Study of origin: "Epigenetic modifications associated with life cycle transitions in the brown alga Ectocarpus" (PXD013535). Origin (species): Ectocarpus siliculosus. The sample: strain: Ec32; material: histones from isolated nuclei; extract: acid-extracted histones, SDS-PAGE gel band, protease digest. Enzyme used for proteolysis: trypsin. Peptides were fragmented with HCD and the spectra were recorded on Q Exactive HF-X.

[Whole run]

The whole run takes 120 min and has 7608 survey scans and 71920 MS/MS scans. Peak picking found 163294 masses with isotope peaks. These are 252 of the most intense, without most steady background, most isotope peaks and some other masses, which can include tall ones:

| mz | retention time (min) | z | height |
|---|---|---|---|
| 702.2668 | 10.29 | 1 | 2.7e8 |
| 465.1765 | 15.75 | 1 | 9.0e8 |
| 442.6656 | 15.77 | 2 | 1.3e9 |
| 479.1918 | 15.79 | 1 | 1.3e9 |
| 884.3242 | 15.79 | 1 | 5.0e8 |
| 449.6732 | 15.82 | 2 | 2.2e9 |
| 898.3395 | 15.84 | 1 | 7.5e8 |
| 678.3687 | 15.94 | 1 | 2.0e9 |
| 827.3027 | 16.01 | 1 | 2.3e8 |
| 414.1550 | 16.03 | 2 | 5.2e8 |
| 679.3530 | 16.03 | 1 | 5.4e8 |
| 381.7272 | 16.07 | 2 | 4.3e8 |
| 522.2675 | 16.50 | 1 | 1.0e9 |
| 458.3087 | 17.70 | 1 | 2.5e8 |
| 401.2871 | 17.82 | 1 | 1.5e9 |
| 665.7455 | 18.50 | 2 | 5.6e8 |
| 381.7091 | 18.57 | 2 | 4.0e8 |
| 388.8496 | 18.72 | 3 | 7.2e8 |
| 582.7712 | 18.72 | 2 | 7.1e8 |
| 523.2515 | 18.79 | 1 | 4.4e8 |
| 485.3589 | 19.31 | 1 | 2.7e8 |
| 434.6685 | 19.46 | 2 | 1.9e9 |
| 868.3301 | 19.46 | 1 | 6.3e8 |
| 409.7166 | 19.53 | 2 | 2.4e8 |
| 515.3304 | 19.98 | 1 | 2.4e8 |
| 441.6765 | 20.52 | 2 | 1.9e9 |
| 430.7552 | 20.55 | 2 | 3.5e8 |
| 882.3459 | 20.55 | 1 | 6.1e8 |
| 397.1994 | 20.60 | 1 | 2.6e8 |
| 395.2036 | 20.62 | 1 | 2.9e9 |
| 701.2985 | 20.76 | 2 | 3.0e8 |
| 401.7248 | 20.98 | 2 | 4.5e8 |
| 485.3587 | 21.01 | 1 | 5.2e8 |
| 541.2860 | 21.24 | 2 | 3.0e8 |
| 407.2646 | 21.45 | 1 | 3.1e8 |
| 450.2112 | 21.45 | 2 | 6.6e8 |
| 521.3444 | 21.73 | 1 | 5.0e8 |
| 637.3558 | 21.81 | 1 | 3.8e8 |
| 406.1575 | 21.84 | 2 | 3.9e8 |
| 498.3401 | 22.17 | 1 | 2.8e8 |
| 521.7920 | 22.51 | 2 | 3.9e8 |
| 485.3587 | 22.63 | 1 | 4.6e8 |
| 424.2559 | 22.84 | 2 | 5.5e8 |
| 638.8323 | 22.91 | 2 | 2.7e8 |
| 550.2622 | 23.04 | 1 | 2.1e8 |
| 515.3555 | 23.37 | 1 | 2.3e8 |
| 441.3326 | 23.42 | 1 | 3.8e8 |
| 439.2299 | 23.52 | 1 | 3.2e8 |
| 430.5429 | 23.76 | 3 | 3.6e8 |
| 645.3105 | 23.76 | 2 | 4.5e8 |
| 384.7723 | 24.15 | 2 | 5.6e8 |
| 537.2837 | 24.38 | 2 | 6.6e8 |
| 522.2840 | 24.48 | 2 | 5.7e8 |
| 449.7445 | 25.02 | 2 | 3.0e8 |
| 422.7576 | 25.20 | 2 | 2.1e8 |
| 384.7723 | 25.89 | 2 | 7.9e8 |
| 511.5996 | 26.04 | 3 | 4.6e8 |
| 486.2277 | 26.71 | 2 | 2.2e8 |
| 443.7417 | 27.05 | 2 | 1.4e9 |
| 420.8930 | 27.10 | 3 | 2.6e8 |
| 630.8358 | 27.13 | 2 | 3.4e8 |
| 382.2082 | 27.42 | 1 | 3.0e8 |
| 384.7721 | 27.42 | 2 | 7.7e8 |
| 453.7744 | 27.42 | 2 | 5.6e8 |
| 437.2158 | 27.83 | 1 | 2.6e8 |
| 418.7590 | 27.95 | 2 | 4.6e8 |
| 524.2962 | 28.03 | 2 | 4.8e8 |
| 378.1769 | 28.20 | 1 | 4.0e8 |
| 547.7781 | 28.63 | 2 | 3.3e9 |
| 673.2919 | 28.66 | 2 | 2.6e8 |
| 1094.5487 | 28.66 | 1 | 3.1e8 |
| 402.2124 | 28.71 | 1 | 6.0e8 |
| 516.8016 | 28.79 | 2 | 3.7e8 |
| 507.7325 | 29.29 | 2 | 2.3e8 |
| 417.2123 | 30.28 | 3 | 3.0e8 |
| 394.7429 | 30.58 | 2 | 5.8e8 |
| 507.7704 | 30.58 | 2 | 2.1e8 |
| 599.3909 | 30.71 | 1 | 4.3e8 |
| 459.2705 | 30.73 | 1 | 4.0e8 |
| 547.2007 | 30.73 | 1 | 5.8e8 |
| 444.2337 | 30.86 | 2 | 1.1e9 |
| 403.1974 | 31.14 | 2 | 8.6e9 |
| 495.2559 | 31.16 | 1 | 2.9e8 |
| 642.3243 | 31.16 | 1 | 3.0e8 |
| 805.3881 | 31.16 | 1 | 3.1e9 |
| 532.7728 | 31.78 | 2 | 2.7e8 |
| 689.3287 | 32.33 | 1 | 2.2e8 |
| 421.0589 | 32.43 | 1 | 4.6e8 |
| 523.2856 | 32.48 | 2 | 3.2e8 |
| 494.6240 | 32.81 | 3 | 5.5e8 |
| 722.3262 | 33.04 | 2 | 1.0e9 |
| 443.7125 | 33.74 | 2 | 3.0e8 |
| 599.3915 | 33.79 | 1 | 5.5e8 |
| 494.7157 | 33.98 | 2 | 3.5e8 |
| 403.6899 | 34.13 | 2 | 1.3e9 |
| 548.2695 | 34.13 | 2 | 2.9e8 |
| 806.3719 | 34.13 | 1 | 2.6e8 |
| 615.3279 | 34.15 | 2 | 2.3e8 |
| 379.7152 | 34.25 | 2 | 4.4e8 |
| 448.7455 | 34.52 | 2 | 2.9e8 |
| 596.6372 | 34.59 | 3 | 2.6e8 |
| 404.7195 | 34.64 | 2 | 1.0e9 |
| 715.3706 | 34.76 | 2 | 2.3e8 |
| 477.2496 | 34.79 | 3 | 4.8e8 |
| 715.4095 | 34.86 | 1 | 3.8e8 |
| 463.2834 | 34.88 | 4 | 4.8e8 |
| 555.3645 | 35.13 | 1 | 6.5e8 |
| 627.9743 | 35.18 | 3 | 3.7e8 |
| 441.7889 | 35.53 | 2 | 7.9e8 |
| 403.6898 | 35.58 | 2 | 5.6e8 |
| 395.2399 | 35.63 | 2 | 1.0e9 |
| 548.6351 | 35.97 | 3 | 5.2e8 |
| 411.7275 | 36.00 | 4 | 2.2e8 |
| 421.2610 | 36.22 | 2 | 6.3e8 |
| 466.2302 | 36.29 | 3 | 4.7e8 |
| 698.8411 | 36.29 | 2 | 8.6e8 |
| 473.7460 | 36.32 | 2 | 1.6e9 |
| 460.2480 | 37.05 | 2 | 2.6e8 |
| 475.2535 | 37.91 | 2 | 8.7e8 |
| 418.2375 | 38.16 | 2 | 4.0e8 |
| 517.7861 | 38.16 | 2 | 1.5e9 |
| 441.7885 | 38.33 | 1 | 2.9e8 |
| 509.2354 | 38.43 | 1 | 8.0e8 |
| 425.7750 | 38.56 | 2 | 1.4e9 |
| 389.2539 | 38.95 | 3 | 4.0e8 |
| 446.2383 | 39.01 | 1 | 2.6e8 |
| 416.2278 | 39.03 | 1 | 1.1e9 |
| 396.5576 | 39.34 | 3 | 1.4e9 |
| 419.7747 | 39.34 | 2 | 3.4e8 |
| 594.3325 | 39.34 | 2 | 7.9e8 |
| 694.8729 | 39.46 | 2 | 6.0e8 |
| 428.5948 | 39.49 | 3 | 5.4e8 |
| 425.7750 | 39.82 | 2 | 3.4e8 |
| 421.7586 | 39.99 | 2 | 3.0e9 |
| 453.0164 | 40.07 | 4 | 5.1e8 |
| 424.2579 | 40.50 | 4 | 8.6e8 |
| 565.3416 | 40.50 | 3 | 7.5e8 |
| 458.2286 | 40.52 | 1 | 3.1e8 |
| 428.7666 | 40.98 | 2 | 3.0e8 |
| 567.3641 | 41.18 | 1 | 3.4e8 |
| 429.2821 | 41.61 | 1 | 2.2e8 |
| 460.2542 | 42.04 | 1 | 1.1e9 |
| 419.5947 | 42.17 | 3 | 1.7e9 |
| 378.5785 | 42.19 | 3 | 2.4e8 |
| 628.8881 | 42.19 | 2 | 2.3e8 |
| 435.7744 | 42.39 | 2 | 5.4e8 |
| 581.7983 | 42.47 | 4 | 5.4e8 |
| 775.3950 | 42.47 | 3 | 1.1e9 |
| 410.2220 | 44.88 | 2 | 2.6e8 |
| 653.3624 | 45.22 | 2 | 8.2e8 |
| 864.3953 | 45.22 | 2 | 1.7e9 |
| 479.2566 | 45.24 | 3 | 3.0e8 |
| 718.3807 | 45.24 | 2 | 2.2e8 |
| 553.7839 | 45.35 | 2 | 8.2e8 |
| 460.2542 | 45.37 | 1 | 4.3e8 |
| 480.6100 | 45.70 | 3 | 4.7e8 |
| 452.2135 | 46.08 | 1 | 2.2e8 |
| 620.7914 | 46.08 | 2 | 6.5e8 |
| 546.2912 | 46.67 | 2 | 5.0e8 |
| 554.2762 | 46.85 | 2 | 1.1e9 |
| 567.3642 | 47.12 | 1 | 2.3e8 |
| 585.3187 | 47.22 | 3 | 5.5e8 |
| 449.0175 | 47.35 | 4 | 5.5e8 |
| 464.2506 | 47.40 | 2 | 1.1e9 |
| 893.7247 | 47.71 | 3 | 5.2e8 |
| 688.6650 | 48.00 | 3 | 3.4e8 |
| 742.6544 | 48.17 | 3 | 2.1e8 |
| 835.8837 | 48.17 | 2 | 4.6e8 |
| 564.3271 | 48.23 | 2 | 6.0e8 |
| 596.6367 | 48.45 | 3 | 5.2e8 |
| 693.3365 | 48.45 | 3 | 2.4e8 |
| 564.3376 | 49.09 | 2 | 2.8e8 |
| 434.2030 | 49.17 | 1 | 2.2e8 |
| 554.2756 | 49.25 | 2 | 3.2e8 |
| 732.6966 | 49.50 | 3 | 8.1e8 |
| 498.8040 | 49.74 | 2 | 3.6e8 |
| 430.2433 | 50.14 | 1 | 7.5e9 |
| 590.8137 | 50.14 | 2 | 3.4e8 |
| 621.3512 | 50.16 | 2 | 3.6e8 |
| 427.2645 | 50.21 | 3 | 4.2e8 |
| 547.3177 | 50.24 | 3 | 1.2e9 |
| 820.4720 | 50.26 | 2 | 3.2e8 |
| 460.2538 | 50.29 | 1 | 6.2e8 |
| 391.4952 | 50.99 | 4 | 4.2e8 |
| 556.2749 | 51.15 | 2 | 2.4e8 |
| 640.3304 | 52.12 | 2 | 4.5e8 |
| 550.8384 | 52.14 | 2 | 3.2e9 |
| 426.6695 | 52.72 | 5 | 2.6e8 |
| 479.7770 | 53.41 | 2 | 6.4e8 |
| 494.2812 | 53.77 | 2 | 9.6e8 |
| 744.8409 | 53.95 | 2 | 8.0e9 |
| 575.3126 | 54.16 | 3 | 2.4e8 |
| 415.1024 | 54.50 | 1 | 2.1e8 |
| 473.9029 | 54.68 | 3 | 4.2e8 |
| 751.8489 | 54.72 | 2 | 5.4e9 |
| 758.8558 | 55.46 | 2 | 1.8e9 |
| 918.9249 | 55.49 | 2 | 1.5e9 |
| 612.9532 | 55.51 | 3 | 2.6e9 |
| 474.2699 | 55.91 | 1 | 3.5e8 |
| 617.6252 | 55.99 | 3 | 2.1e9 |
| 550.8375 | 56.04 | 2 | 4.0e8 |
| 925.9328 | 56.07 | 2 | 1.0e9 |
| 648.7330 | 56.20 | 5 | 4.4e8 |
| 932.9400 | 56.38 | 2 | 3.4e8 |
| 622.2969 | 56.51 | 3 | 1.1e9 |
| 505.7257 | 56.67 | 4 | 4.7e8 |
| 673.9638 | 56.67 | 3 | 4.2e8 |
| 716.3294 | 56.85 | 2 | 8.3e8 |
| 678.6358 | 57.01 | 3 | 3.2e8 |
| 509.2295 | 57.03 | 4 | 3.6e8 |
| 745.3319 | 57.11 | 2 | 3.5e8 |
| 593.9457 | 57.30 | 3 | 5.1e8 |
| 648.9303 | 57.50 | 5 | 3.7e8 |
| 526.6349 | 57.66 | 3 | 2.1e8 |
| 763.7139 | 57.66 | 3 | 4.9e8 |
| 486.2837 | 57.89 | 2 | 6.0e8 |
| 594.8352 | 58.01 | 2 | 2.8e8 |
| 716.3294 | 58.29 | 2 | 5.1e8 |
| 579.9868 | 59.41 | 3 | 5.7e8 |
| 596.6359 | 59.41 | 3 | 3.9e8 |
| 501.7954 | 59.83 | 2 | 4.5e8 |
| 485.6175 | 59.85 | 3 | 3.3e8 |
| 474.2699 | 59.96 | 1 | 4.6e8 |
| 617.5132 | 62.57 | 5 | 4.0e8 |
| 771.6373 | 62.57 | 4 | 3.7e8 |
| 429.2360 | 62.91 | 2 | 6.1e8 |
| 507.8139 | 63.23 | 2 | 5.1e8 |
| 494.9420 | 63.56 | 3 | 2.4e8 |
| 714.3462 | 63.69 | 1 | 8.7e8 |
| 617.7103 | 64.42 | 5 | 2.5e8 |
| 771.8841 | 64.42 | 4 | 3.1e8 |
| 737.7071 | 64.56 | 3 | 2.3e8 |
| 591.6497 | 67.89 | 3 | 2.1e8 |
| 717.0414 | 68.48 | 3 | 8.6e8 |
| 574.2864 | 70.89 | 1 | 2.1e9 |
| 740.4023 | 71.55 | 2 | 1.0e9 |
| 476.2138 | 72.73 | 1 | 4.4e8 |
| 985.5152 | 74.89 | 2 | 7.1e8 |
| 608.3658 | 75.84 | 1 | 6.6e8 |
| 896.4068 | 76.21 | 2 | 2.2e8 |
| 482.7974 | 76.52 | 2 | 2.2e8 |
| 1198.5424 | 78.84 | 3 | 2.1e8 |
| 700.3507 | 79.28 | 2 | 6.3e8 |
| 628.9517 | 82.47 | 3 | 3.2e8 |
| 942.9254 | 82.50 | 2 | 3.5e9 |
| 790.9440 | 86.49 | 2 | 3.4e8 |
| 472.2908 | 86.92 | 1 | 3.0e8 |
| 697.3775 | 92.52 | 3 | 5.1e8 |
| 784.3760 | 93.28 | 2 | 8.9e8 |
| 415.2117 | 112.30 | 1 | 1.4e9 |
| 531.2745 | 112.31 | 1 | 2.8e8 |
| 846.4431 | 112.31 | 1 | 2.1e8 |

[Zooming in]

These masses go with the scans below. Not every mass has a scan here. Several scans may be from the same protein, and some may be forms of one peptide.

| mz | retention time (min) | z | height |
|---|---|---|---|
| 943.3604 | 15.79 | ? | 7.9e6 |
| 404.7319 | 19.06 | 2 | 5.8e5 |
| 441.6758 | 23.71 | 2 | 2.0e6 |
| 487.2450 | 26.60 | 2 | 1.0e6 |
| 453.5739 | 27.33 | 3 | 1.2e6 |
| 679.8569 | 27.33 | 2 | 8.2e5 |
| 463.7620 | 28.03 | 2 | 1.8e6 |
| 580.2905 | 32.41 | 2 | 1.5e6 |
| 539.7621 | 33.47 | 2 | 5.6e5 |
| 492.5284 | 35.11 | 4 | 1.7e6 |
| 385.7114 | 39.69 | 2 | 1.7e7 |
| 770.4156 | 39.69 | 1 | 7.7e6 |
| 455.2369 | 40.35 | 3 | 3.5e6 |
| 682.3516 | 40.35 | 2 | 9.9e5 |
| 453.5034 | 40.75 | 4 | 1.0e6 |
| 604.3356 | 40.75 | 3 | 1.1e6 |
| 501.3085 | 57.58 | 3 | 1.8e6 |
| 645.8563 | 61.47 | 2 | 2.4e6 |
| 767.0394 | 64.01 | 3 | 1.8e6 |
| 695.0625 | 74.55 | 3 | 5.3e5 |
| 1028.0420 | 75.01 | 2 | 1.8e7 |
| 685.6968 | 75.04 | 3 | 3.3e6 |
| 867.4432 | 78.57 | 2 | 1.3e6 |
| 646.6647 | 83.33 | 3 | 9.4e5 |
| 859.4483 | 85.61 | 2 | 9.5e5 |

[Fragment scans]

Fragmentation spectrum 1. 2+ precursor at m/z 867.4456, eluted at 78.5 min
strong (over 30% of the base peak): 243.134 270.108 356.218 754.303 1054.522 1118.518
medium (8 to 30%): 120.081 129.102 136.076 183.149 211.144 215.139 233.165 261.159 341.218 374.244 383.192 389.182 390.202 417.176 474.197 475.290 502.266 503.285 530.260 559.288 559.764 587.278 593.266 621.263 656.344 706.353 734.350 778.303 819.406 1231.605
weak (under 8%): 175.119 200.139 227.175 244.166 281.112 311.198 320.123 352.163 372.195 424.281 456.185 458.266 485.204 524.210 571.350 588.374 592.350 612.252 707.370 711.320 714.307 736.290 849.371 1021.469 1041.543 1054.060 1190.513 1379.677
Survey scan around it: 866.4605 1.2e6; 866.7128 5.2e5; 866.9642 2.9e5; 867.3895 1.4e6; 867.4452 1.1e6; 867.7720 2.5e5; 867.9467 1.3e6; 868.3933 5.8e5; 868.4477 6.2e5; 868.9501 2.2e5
Ion assignments: 244.17 (y2) | 341.22 (y3) | 559.29 (y5) | 656.34 (y6) | 819.41 (y7) | 1021.47 (y9) | 1118.52 (y10) | 559.76 (y10^2) | 1231.61 (y11) | 243.13 (b2) | 356.22 (b3) | 503.29 (b4) | 129.10 (y1-H2O) | 1054.52 (y10-CH4SO) | 215.14 (a2) | 475.29 (a4) | 372.20 (ELF-H2O internal) | 374.24 (LFL internal) | 390.20 (ELF internal) | 120.08 (F immonium) | 136.08 (Y immonium)
Candidate: LELFLPSDYPM(+15.99)APPK
Probability correct: 99%
Protein: E2 ubiquitin-conjugating enzyme (Esi_0007_0052, D8LS01)

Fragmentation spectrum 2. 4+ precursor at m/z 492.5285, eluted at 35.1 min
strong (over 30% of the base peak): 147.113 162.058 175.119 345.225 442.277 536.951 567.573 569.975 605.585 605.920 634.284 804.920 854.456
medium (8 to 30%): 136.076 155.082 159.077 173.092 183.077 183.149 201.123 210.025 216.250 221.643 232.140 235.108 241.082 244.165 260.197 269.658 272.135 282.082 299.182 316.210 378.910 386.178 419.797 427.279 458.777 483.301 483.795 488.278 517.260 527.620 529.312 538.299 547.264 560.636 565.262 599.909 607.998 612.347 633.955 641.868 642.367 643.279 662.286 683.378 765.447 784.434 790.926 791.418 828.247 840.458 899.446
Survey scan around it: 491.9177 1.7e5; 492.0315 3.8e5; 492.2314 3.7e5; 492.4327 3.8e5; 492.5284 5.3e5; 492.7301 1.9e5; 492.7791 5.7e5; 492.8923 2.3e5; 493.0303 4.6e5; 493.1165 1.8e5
Ion assignments: 147.11 (y1) | 260.20 (y2) | 419.80 (y7^2) | 641.87 (y11^2) | 299.18 (b3) | 427.28 (b4) | 565.26 (b10^2) | 804.92 (b14^2) | 536.95 (b14^3) | 854.46 (b15^2) | 569.98 (b15^3) | 269.66 (b5-H2O^2) | 488.28 (p-NH3^4) | 642.37 (y11^2 M+1)
Candidate: RAAKEEEEGEIRPLVLK
Probability correct: 99%
Protein: Uncharacterized protein (Esi_0021_0044, D7FR40)

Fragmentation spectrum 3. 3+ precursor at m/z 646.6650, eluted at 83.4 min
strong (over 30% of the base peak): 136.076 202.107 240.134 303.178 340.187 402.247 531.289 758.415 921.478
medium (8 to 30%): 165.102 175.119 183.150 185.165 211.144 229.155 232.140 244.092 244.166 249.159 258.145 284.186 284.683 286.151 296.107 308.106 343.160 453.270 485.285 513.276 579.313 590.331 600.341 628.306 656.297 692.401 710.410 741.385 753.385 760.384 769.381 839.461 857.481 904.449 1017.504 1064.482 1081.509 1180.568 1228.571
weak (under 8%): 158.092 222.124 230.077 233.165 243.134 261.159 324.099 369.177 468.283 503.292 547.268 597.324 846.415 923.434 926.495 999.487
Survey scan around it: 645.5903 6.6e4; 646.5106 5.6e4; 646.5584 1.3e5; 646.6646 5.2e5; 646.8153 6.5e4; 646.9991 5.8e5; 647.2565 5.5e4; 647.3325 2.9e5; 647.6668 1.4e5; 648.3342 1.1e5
Ion assignments: 175.12 (y1) | 232.14 (y2) | 303.18 (y3) | 402.25 (y4) | 531.29 (y5) | 758.42 (y7) | 921.48 (y8) | 1081.51 (y9) | 1228.57 (y10) | 258.15 (b2) | 468.28 (b4) | 597.32 (b5) | 710.41 (b6) | 857.48 (b7) | 1017.50 (b8) | 1180.57 (b9) | 158.09 (y1-NH3) | 286.15 (y3-NH3) | 513.28 (y5-H2O) | 628.31 (y6-NH3) | 741.39 (y7-NH3) | 904.45 (y8-NH3) | 1064.48 (y9-NH3) | 240.13 (b2-H2O) | 579.31 (b5-H2O) | 692.40 (b6-H2O) | 839.46 (b7-H2O) | 999.49 (b8-H2O) | 183.15 (PL-CO internal) | 211.14 (PL internal) | 233.17 (LF-CO internal) | 243.13 (LE internal) | 244.09 (NE internal) | 261.16 (LF internal) | 296.11 (C(+57.02)Y-CO internal) | 308.11 (FC(+57.02) internal) | 324.10 (C(+57.02)Y internal) | 340.19 (PLE internal) | 343.16 (NEV internal) | 453.27 (PLEL internal) | 600.34 (PLELF internal) | 136.08 (Y immonium)
Candidate: EKPLELFC(+57.02)YLNEVAGR
Probability correct: 99%
Protein: Argininosuccinate synthase (ASS, D8LD12)

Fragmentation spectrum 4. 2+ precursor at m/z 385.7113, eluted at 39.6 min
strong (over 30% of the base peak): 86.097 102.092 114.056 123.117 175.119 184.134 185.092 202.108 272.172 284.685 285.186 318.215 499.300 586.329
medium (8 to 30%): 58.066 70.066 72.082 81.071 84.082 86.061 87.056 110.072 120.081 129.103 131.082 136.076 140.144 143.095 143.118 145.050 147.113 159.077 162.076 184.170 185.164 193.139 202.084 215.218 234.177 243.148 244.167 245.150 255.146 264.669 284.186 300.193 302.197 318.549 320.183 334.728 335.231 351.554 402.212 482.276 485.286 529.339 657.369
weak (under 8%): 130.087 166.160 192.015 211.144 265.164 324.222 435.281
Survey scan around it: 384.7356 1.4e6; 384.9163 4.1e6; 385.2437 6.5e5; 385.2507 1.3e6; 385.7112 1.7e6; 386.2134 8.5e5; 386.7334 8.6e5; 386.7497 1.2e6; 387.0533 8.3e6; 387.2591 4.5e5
Ion assignments: 175.12 (y1) | 272.17 (y2) | 499.30 (y4) | 586.33 (y5) | 657.37 (y6) | 114.06 (b1) | 185.09 (b2) | 255.15 (y2-NH3) | 482.28 (y4-NH3) | 320.18 (y6-H2O^2) | 86.06 (a1) | 70.07 (P immonium) | 86.10 (L/I immonium) | 87.06 (N immonium)
Candidate: (+42.01)-AASNLPR
Probability correct: 99%
Protein: E2 ubiquitin-conjugating enzyme (Esi_0007_0052, D8LS01)

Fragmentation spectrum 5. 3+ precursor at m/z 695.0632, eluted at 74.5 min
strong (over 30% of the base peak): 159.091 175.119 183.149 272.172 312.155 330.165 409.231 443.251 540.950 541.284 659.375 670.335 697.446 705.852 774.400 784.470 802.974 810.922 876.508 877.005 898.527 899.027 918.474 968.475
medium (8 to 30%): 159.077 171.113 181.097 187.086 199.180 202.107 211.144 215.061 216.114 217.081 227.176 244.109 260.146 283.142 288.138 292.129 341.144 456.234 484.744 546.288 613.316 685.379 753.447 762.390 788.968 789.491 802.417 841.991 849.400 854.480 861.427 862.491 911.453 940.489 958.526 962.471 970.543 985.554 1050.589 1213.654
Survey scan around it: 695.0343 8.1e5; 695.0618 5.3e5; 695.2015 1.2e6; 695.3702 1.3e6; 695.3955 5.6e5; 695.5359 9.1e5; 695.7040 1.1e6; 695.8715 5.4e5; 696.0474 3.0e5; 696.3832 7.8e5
Ion assignments: 175.12 (y1) | 697.45 (y6) | 784.47 (y7) | 970.54 (y8) | 1213.65 (y10) | 841.99 (y14^2) | 898.53 (y15^2) | 288.14 (b2) | 985.55 (b8) | 260.15 (a2) | 159.09 (W immonium) | 899.03 (y15^2 M+1)
Candidate: IC(+71.04)LDILKDKWSPALQIR
Probability correct: 75%
Protein: E2 ubiquitin-conjugating enzyme (Esi_0007_0052, D8LS01), if the peptide is right

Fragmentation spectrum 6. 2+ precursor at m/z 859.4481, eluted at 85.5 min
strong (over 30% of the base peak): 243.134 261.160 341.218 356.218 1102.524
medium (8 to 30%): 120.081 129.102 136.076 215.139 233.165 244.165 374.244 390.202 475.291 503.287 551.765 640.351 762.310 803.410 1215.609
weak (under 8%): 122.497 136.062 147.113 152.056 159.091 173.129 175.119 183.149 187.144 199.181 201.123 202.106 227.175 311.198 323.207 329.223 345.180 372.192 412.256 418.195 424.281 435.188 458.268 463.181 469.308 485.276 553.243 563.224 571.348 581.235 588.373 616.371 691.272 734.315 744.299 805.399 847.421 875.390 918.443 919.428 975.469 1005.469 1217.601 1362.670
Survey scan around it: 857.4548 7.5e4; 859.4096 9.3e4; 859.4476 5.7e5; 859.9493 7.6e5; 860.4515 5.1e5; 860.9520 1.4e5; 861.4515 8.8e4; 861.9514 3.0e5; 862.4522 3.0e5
Compared with scan 1, this peptide measures about 16.00 Da lighter. The peaks in common include scan 1's b2, b3, b4, y2 and y3. Moved by the same mass, divided by the ion's charge: scan 1's y6 to 640.35, y7 to 803.41, y9 to 1005.47, y10 to 1102.52, y10^2 to 551.77.
Ion assignments: 147.11 (y1) | 244.17 (y2) | 341.22 (y3) | 412.26 (y4) | 640.35 (y6) | 803.41 (y7) | 918.44 (y8) | 1005.47 (y9) | 1102.52 (y10) | 551.77 (y10^2) | 1215.61 (y11) | 1362.67 (y12) | 243.13 (b2) | 356.22 (b3) | 503.29 (b4) | 616.37 (b5) | 129.10 (y1-H2O) | 323.21 (y3-H2O) | 485.28 (b4-H2O) | 215.14 (a2) | 475.29 (a4) | 588.37 (a5) | 233.17 (LF-CO internal) | 261.16 (LF internal) | 372.19 (ELF-H2O internal) | 374.24 (LFL internal) | 390.20 (ELF internal) | 463.18 (PSDY internal) | 691.27 (PSDYPM internal) | 120.08 (F immonium) | 136.08 (Y immonium)
Candidate: LELFLPSDYPMAPPK
Probability correct: 99%
Protein: E2 ubiquitin-conjugating enzyme (Esi_0007_0052, D8LS01)

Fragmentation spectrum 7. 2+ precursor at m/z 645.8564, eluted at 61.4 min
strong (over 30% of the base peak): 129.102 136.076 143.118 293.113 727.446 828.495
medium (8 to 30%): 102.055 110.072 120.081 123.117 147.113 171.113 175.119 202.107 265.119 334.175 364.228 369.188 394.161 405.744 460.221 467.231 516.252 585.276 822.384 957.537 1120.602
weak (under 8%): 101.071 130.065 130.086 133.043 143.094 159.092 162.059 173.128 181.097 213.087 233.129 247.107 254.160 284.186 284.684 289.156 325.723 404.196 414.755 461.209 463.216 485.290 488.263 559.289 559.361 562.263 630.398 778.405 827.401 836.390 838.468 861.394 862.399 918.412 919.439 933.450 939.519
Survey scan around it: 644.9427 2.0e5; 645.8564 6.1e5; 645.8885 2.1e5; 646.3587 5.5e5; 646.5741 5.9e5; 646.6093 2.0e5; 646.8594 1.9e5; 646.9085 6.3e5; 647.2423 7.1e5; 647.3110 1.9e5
Ion assignments: 175.12 (y1) | 559.36 (y5) | 630.40 (y6) | 727.45 (y7) | 364.23 (y7^2) | 828.50 (y8) | 414.76 (y8^2) | 957.54 (y9) | 1120.60 (y10) | 171.11 (b2) | 334.18 (b3) | 463.22 (b4) | 405.74 (y8-H2O^2) | 939.52 (y9-H2O) | 143.12 (a2) | 265.12 (YE-CO internal) | 293.11 (YE internal) | 394.16 (YET internal) | 102.06 (E immonium) | 136.08 (Y immonium)
Candidate: GIYETPAGTLLR
Probability correct: 99%
Protein: Argininosuccinate synthase (ASS, D8LD12)

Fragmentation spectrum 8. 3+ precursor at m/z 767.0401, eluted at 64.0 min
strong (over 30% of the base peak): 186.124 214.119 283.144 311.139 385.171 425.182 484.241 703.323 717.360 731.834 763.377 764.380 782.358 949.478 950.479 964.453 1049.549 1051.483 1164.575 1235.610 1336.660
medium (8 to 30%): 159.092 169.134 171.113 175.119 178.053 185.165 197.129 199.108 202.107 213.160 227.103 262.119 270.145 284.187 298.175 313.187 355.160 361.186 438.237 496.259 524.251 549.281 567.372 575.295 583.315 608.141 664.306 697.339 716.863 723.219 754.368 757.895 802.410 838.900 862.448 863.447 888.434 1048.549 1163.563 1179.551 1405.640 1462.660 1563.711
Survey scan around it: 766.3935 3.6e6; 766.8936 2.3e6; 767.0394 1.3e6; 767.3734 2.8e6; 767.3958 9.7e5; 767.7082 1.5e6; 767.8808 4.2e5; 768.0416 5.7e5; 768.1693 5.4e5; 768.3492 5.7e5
Ion assignments: 438.24 (y4) | 575.30 (y5) | 964.45 (y8) | 1051.48 (y9) | 1179.55 (y10) | 1405.64 (y12) | 703.32 (y12^2) | 1462.66 (y13) | 731.83 (y13^2) | 1563.71 (y14) | 782.36 (y14^2) | 838.90 (y15^2) | 888.43 (y16^2) | 311.14 (b2) | 425.18 (b3) | 524.25 (b4) | 283.14 (a2) | 496.26 (a4) | 313.19 (NVV internal) | 355.16 (PEQ internal) | 361.19 (FNV internal) | 385.17 (TGPE internal)
Candidate: YFNVVITGPEQSPYEHGSFK
Probability correct: 99%
Protein: E2 ubiquitin-conjugating enzyme (Esi_0007_0052, D8LS01)
Looks chimeric with: VPTADVSVVDLTC(+57.02)R/2 at m/z 766.39, with 175.12 (y1) | 197.13 (b2) | 298.18 (b3) | 484.24 (b5) | 549.28 (y4) | 664.31 (y5) | 763.38 (y6) | 862.45 (y7) | 949.48 (y8) | 1048.55 (y9)

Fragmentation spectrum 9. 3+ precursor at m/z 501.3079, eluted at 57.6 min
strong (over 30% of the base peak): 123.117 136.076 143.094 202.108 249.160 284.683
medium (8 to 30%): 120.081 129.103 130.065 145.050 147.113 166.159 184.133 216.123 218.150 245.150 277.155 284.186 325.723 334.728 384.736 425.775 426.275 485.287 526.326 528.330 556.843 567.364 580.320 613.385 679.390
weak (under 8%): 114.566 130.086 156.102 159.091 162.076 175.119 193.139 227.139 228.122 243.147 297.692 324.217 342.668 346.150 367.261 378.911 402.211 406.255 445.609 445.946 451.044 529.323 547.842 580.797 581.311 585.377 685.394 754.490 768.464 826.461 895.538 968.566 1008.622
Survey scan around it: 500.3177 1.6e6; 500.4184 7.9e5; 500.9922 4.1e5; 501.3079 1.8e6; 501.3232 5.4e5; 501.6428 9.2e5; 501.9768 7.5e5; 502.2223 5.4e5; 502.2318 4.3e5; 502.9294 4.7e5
Ion assignments: 147.11 (y1) | 218.15 (y2) | 754.49 (y7) | 528.33 (y10^2) | 556.84 (y11^2) | 613.39 (y12^2) | 277.16 (b2) | 129.10 (y1-H2O) | 130.09 (y1-NH3) | 425.78 (y8-NH3^2) | 547.84 (y11-H2O^2) | 249.16 (a2) | 136.08 (Y immonium)
Candidate: YLLGTSLARPVIAK
Probability correct: 90%
Protein: Argininosuccinate synthase (ASS, D8LD12)

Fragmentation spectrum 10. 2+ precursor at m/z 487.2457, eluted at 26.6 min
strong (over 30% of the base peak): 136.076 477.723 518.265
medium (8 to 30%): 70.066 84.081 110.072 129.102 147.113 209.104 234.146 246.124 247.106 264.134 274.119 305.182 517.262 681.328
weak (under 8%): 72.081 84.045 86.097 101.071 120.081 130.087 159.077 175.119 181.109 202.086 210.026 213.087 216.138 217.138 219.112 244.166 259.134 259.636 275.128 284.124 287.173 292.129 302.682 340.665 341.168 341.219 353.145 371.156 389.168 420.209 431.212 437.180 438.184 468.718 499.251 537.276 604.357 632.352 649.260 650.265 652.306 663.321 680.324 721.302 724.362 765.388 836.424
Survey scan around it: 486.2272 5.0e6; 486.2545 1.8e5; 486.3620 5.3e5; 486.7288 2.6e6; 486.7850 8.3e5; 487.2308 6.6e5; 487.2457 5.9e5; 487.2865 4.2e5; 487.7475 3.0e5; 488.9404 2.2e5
Ion assignments: 175.12 (y1) | 537.28 (y4) | 652.31 (y5) | 765.39 (y6) | 836.42 (y7) | 209.10 (b2) | 219.11 (b4^2) | 181.11 (a2) | 84.05 (Q-NH3 immonium) | 86.10 (L/I immonium) | 101.07 (Q immonium) | 110.07 (H immonium) | 120.08 (F immonium)
Candidate: HAIDFSQR
Probability correct: 90%
Protein: Argininosuccinate synthase (ASS, D8LD12)
Looks chimeric with: QYYPDASK/2 at m/z 486.23, with 147.11 (y1) | 234.15 (y2) | 292.13 (b2) | 305.18 (y3) | 420.21 (y4) | 517.26 (y5) | 680.32 (y6)

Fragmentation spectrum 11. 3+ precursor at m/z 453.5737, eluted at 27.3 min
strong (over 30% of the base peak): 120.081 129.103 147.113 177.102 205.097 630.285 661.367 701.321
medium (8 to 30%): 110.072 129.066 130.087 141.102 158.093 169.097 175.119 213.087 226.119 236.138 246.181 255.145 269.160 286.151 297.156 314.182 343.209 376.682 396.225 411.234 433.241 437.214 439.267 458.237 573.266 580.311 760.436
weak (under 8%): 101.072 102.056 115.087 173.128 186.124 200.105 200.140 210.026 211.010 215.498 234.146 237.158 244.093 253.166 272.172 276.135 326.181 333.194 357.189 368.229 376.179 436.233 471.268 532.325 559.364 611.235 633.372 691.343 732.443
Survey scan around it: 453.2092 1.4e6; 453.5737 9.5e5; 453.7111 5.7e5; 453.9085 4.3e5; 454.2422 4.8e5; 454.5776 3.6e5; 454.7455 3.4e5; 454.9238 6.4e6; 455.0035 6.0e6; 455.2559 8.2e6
Ion assignments: 147.11 (y1) | 234.15 (y2) | 433.24 (y4) | 580.31 (y5) | 200.14 (b2) | 368.23 (b4) | 439.27 (b5) | 326.18 (b7^2) | 129.10 (y1-H2O) | 130.09 (y1-NH3) | 691.34 (y6-NH3) | 253.17 (b3-H2O) | 101.07 (Q immonium) | 120.08 (F immonium)
Candidate: AKAPAPDQFAQSK
Probability correct: 99%
Protein: Uncharacterized protein (Esi_0021_0044, D7FR40)

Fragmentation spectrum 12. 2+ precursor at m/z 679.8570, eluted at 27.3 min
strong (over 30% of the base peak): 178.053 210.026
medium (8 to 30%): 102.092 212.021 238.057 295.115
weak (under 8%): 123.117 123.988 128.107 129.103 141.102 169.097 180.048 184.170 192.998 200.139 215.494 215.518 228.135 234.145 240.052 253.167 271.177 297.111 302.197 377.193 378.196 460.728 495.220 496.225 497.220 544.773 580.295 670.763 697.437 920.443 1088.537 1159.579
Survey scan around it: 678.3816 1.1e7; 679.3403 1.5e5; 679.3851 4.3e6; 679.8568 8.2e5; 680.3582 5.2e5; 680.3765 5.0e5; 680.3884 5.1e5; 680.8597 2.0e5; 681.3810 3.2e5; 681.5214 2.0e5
Ion assignments: 234.15 (y2) | 920.44 (y8) | 460.73 (y8^2) | 1088.54 (y10) | 544.77 (y10^2) | 1159.58 (y11) | 580.30 (y11^2) | 200.14 (b2) | 271.18 (b3) | 129.10 (y1-H2O) | 253.17 (b3-H2O)
Candidate: AKAPAPDQFAQSK
Probability correct: 90%
Protein: Uncharacterized protein (Esi_0021_0044, D7FR40)

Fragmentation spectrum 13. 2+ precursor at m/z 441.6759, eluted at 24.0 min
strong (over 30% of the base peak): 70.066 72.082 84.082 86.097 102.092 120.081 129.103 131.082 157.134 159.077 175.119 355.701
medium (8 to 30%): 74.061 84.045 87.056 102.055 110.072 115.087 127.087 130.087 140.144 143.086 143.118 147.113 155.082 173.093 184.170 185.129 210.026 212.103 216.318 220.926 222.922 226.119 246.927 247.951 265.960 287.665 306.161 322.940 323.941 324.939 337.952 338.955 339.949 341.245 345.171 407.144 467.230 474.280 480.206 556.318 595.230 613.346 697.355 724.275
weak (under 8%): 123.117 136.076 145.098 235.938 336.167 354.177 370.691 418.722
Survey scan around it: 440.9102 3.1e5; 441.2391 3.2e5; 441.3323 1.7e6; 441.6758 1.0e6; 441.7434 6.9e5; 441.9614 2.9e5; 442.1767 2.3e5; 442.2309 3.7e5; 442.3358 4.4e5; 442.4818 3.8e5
Ion assignments: no ion series assigned
Candidate: no reliable match

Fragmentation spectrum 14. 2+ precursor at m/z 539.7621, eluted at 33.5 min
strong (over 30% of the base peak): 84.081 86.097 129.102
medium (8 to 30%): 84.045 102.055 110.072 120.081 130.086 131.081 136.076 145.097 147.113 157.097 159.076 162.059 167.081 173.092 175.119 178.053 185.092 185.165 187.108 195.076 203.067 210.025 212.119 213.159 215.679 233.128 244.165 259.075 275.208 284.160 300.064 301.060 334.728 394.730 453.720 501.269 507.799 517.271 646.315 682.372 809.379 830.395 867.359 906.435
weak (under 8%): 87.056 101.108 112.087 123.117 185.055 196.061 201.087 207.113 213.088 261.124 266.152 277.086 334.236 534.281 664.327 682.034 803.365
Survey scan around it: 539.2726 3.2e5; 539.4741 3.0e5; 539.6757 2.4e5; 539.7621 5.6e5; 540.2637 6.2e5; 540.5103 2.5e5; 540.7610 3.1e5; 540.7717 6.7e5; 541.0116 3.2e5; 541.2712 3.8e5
Ion assignments: 175.12 (y1) | 517.27 (y4) | 646.32 (y5) | 809.38 (y6) | 906.44 (y7) | 453.72 (y7^2) | 173.09 (b2) | 145.10 (a2) | 84.05 (E-H2O immonium) | 86.10 (L/I immonium) | 87.06 (N immonium) | 102.06 (E immonium) | 112.09 (R-NH3 immonium) | 136.08 (Y immonium)
Candidate: ATPYEDNLR
Probability correct: 98%
Protein: E2 ubiquitin-conjugating enzyme (Esi_0007_0052, D8LS01)

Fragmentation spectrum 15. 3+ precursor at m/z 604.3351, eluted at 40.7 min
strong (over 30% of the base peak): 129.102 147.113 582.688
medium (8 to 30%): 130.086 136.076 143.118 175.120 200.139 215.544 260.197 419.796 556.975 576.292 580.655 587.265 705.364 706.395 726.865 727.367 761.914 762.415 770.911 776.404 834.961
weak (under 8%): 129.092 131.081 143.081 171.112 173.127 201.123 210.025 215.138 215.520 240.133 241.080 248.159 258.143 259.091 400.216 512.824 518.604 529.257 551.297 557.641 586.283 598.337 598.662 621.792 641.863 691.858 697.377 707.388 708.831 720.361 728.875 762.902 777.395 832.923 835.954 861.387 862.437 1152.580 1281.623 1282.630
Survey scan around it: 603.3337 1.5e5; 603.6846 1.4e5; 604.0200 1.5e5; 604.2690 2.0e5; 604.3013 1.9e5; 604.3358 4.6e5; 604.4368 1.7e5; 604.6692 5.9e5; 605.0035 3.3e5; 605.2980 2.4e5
Relative to scan 2, the neutral mass is about 156.10 Da lighter. Recurring here: scan 2's y1, y2, y7^2 and y11^2. Moved by the same mass, divided by the ion's charge: that scan's b3 to 143.08 (b2 here), b14^2 to 726.87 (b13^2 here), b15^2 to 776.40 (b14^2 here).
Ion assignments: 147.11 (y1) | 260.20 (y2) | 419.80 (y7^2) | 512.82 (y9^2) | 641.86 (y11^2) | 706.40 (y12^2) | 770.91 (y13^2) | 834.96 (y14^2) | 556.98 (y14^3) | 580.66 (y15^3) | 143.08 (b2) | 400.22 (b4) | 529.26 (b5) | 621.79 (b11^2) | 726.87 (b13^2) | 776.40 (b14^2) | 129.10 (y1-H2O) | 130.09 (y1-NH3) | 697.38 (y12-H2O^2) | 761.91 (y13-H2O^2) | 762.42 (y13-NH3^2) | 598.34 (p-H2O^3) | 598.66 (p-NH3^3) | 727.37 (b13^2 M+1)
Candidate: AAKEEEEGEIRPLVLK
Probability correct: 99%
Protein: Uncharacterized protein (Esi_0021_0044, D7FR40)

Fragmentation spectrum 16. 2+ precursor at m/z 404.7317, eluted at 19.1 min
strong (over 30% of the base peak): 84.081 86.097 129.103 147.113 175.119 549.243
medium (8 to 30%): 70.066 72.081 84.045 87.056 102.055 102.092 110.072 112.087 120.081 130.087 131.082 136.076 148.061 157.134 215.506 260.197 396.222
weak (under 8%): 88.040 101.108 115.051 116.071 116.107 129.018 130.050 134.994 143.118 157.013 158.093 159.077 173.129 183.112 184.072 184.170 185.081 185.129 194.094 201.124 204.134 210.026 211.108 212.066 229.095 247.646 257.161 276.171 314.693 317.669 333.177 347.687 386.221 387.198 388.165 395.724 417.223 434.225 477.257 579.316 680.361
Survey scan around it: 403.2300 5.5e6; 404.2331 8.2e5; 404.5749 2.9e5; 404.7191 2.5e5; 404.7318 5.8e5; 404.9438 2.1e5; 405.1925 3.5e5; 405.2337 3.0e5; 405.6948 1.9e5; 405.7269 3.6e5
Ion assignments: 147.11 (y1) | 333.18 (y3) | 579.32 (y5) | 680.36 (y6) | 129.10 (y1-H2O) | 130.09 (y1-NH3) | 101.11 (a1) | 395.72 (p-H2O^2) | 396.22 (p-NH3^2) | 72.08 (V immonium) | 84.05 (E-H2O immonium) | 84.08 (K-NH3 immonium) | 102.06 (E immonium) | 120.08 (F immonium)
Candidate: KTFVGEK
Probability correct: 60%
Protein: Argininosuccinate synthase (ASS, D8LD12), if the peptide is right

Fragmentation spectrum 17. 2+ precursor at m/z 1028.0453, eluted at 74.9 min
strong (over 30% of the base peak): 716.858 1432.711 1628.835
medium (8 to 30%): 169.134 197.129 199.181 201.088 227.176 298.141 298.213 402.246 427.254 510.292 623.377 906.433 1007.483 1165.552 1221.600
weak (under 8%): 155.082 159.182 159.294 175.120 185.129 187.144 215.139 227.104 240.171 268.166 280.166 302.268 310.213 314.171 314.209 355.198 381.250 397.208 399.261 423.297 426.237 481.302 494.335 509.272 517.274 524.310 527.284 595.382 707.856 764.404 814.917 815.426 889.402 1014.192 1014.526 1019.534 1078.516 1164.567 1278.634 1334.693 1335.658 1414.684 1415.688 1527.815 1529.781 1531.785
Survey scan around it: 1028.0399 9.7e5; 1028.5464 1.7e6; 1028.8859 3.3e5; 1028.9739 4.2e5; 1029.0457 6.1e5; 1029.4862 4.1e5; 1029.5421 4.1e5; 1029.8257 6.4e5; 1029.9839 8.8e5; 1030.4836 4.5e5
Compared with scan 14, this peptide measures about 976.57 Da heavier. Recurring here: that scan's y1, y4 and y7.
Ion assignments: 175.12 (y1) | 402.25 (y3) | 517.27 (y4) | 906.43 (y7) | 1007.48 (y8) | 1078.52 (y9) | 1165.55 (y10) | 1278.63 (y11) | 1335.66 (y12) | 1432.71 (y13) | 716.86 (y13^2) | 1531.79 (y14) | 1628.84 (y15) | 814.92 (y15^2) | 227.18 (b2) | 298.21 (b3) | 427.25 (b4) | 524.31 (b5) | 623.38 (b6) | 889.40 (y7-NH3) | 1415.69 (y13-NH3) | 707.86 (y13-H2O^2) | 199.18 (a2) | 399.26 (a4) | 595.38 (a6) | 1019.53 (p-NH3^2) | 155.08 (PG internal) | 169.13 (PV-CO internal) | 185.13 (LA internal) | 197.13 (PV internal) | 201.09 (AE internal) | 227.10 (EP internal) | 268.17 (PGI internal) | 298.14 (AEP internal) | 314.17 (LAE internal) | 355.20 (PGIS internal) | 397.21 (AEPV internal) | 426.24 (PGISA internal) | 527.28 (PGISAT internal)
Candidate: LLAEPVPGISATPYEDNLR
Probability correct: 99%
Protein: E2 ubiquitin-conjugating enzyme (Esi_0007_0052, D8LS01)

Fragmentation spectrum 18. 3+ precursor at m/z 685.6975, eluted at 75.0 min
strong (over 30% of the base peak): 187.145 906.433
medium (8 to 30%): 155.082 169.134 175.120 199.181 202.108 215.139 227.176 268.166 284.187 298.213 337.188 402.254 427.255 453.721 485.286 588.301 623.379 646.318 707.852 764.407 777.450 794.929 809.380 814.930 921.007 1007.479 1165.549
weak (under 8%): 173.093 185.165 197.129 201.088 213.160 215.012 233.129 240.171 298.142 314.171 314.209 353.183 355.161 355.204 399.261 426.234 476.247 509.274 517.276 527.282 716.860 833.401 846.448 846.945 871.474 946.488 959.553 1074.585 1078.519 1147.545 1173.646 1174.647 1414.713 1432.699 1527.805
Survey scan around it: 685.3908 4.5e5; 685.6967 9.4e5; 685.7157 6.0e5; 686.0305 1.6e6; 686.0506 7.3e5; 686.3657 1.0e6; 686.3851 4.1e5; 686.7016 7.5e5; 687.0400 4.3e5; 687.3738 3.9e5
Same neutral mass as scan 17, at another charge and at about the same time. Recurring here: that scan's y1, y4, y7, y8, y9, y10, y13 and y13^2.
Ion assignments: 175.12 (y1) | 517.28 (y4) | 646.32 (y5) | 809.38 (y6) | 906.43 (y7) | 453.72 (y7^2) | 1007.48 (y8) | 1078.52 (y9) | 1165.55 (y10) | 1432.70 (y13) | 716.86 (y13^2) | 227.18 (b2) | 298.21 (b3) | 427.26 (b4) | 623.38 (b6) | 777.45 (b8) | 1147.55 (y10-H2O) | 1414.71 (y13-H2O) | 707.85 (y13-H2O^2) | 959.55 (b10-H2O) | 199.18 (a2) | 399.26 (a4) | 155.08 (PG internal) | 169.13 (PV-CO internal) | 173.09 (AT internal) | 197.13 (PV internal) | 201.09 (AE internal) | 268.17 (PGI internal) | 298.14 (AEP internal) | 314.17 (LAE internal) | 426.23 (PGISA internal) | 527.28 (PGISAT internal)
Candidate: LLAEPVPGISATPYEDNLR
Probability correct: 99%
Protein: E2 ubiquitin-conjugating enzyme (Esi_0007_0052, D8LS01)

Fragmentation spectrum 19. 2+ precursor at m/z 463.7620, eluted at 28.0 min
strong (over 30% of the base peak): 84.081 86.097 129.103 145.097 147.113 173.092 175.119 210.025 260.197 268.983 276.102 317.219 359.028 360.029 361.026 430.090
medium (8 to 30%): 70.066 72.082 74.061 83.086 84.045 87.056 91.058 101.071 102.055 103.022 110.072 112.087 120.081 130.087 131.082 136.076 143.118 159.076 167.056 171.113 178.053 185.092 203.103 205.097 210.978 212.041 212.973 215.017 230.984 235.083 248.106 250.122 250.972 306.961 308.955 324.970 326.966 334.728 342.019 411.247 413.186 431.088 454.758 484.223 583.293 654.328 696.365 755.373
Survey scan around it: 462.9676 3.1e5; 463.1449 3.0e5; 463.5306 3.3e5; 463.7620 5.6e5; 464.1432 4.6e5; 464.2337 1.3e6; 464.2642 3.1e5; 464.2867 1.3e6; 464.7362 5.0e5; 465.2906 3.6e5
Ion assignments: no ion series assigned
Candidate: no peptide assigned

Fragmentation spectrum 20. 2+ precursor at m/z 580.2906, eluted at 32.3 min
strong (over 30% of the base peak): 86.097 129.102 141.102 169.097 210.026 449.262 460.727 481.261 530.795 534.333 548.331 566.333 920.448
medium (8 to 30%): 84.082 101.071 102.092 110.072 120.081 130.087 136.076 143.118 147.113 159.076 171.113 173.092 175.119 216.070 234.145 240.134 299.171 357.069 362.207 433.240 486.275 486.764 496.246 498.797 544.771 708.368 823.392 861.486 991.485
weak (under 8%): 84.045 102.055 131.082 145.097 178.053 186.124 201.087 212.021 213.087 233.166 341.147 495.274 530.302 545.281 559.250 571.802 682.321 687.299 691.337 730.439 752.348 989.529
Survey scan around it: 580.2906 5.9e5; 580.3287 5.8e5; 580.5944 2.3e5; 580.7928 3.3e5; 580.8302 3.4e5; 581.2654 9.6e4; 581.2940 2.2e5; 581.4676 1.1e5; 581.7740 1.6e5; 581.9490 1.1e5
Relative to scan 11, the neutral mass is about 199.13 Da lighter. Recurring here: scan 11's y1, y2 and y4. Shifted by that mass: scan 11's b4 to 169.10 (b2 here), b5 to 240.13 (b3 here).
Ion assignments: 147.11 (y1) | 234.15 (y2) | 362.21 (y3) | 433.24 (y4) | 708.37 (y6) | 823.39 (y7) | 920.45 (y8) | 460.73 (y8^2) | 991.49 (y9) | 496.25 (y9^2) | 544.77 (y10^2) | 169.10 (b2) | 240.13 (b3) | 129.10 (y1-H2O) | 130.09 (y1-NH3) | 691.34 (y6-NH3) | 141.10 (a2) | 341.15 (PDQ internal) | 559.25 (PDQFA internal) | 84.05 (Q-NH3 immonium) | 84.08 (K-NH3 immonium) | 101.07 (Q immonium) | 120.08 (F immonium)
Candidate: APAPDQFAQSK
Probability correct: 99%
Protein: Uncharacterized protein (Esi_0021_0044, D7FR40)

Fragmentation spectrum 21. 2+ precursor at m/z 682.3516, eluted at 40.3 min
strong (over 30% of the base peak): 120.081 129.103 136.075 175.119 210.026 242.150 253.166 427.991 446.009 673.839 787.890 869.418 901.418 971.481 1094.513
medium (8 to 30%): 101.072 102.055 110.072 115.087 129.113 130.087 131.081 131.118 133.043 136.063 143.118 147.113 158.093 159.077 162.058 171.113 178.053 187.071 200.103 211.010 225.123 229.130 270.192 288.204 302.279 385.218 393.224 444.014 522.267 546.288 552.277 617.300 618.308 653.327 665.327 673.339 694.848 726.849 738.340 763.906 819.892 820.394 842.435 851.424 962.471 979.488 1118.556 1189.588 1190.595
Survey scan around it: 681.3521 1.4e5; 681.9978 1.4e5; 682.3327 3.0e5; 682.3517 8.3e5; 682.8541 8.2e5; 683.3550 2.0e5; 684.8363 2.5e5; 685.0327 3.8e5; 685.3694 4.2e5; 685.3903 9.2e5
Ion assignments: 175.12 (y1) | 393.22 (y3) | 522.27 (y4) | 738.34 (y6) | 851.42 (y7) | 979.49 (y8) | 1094.51 (y9) | 270.19 (b2) | 385.22 (b3) | 842.44 (b7) | 971.48 (b8) | 1118.56 (b9) | 1189.59 (b10) | 158.09 (y1-NH3) | 229.13 (y2-NH3) | 962.47 (y8-NH3) | 617.30 (y10-NH3^2) | 253.17 (b2-NH3) | 673.34 (p-H2O^2) | 673.84 (p-NH3^2) | 101.07 (Q immonium) | 102.06 (E immonium) | 120.08 (F immonium) | 129.11 (R immonium) | 1190.60 (b10 M+1)
Candidate: IRDQLSEEFAR
Probability correct: 99%
Protein: Argininosuccinate synthase (ASS, D8LD12)

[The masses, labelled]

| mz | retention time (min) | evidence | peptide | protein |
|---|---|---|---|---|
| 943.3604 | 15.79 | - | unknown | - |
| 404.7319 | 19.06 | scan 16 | KTFVGEK (uncertain) | ASS, if the peptide is right |
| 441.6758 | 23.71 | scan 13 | unknown | - |
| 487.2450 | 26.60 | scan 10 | HAIDFSQR | ASS |
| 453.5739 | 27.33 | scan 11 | AKAPAPDQFAQSK | Uncharacterized protein (D7FR40) |
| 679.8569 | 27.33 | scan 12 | AKAPAPDQFAQSK | Uncharacterized protein (D7FR40) |
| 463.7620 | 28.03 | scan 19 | unknown | - |
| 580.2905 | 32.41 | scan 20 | APAPDQFAQSK | Uncharacterized protein (D7FR40) |
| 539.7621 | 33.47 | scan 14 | ATPYEDNLR | E2 ubiquitin-conjugating enzyme (D8LS01) |
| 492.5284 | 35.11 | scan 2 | RAAKEEEEGEIRPLVLK | Uncharacterized protein (D7FR40) |
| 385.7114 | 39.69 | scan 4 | (+42.01)-AASNLPR | E2 ubiquitin-conjugating enzyme (D8LS01) |
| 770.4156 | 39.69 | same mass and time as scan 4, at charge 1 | (+42.01)-AASNLPR | E2 ubiquitin-conjugating enzyme (D8LS01) |
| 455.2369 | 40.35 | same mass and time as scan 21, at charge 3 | IRDQLSEEFAR | ASS |
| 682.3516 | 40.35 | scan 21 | IRDQLSEEFAR | ASS |
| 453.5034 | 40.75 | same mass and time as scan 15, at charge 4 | AAKEEEEGEIRPLVLK | Uncharacterized protein (D7FR40) |
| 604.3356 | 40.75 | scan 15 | AAKEEEEGEIRPLVLK | Uncharacterized protein (D7FR40) |
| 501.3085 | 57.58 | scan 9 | YLLGTSLARPVIAK | ASS |
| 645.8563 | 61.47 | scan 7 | GIYETPAGTLLR | ASS |
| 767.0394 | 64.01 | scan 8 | YFNVVITGPEQSPYEHGSFK | E2 ubiquitin-conjugating enzyme (D8LS01) |
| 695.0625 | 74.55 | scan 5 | IC(+71.04)LDILKDKWSPALQIR (uncertain) | E2 ubiquitin-conjugating enzyme (D8LS01), if the peptide is right |
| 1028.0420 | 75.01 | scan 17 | LLAEPVPGISATPYEDNLR | E2 ubiquitin-conjugating enzyme (D8LS01) |
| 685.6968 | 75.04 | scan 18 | LLAEPVPGISATPYEDNLR | E2 ubiquitin-conjugating enzyme (D8LS01) |
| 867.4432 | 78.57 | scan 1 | LELFLPSDYPM(+15.99)APPK | E2 ubiquitin-conjugating enzyme (D8LS01) |
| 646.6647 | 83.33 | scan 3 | EKPLELFC(+57.02)YLNEVAGR | ASS |
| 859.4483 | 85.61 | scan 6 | LELFLPSDYPMAPPK | E2 ubiquitin-conjugating enzyme (D8LS01) |

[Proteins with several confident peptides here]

- Scans 1, 4, 6, 8, 14, 17 and 18: 5 peptides of E2 ubiquitin-conjugating enzyme (Esi_0007_0052, D8LS01). These scans cover residues 2-8 and 17-70 of its 174 residues. Scan 5 may belong here too.
- Scans 2, 11, 12, 15 and 20: 4 peptides of Uncharacterized protein (Esi_0021_0044, D7FR40). These scans cover residues 179-195 and 225-237 of its 284 residues.
- Scans 3, 7, 9, 10 and 21: 5 peptides of Argininosuccinate synthase (ASS, D8LD12). These scans cover residues 99-112, 257-272, 292-303, 321-331 and 348-355 of its 432 residues. Scan 16 may belong here too.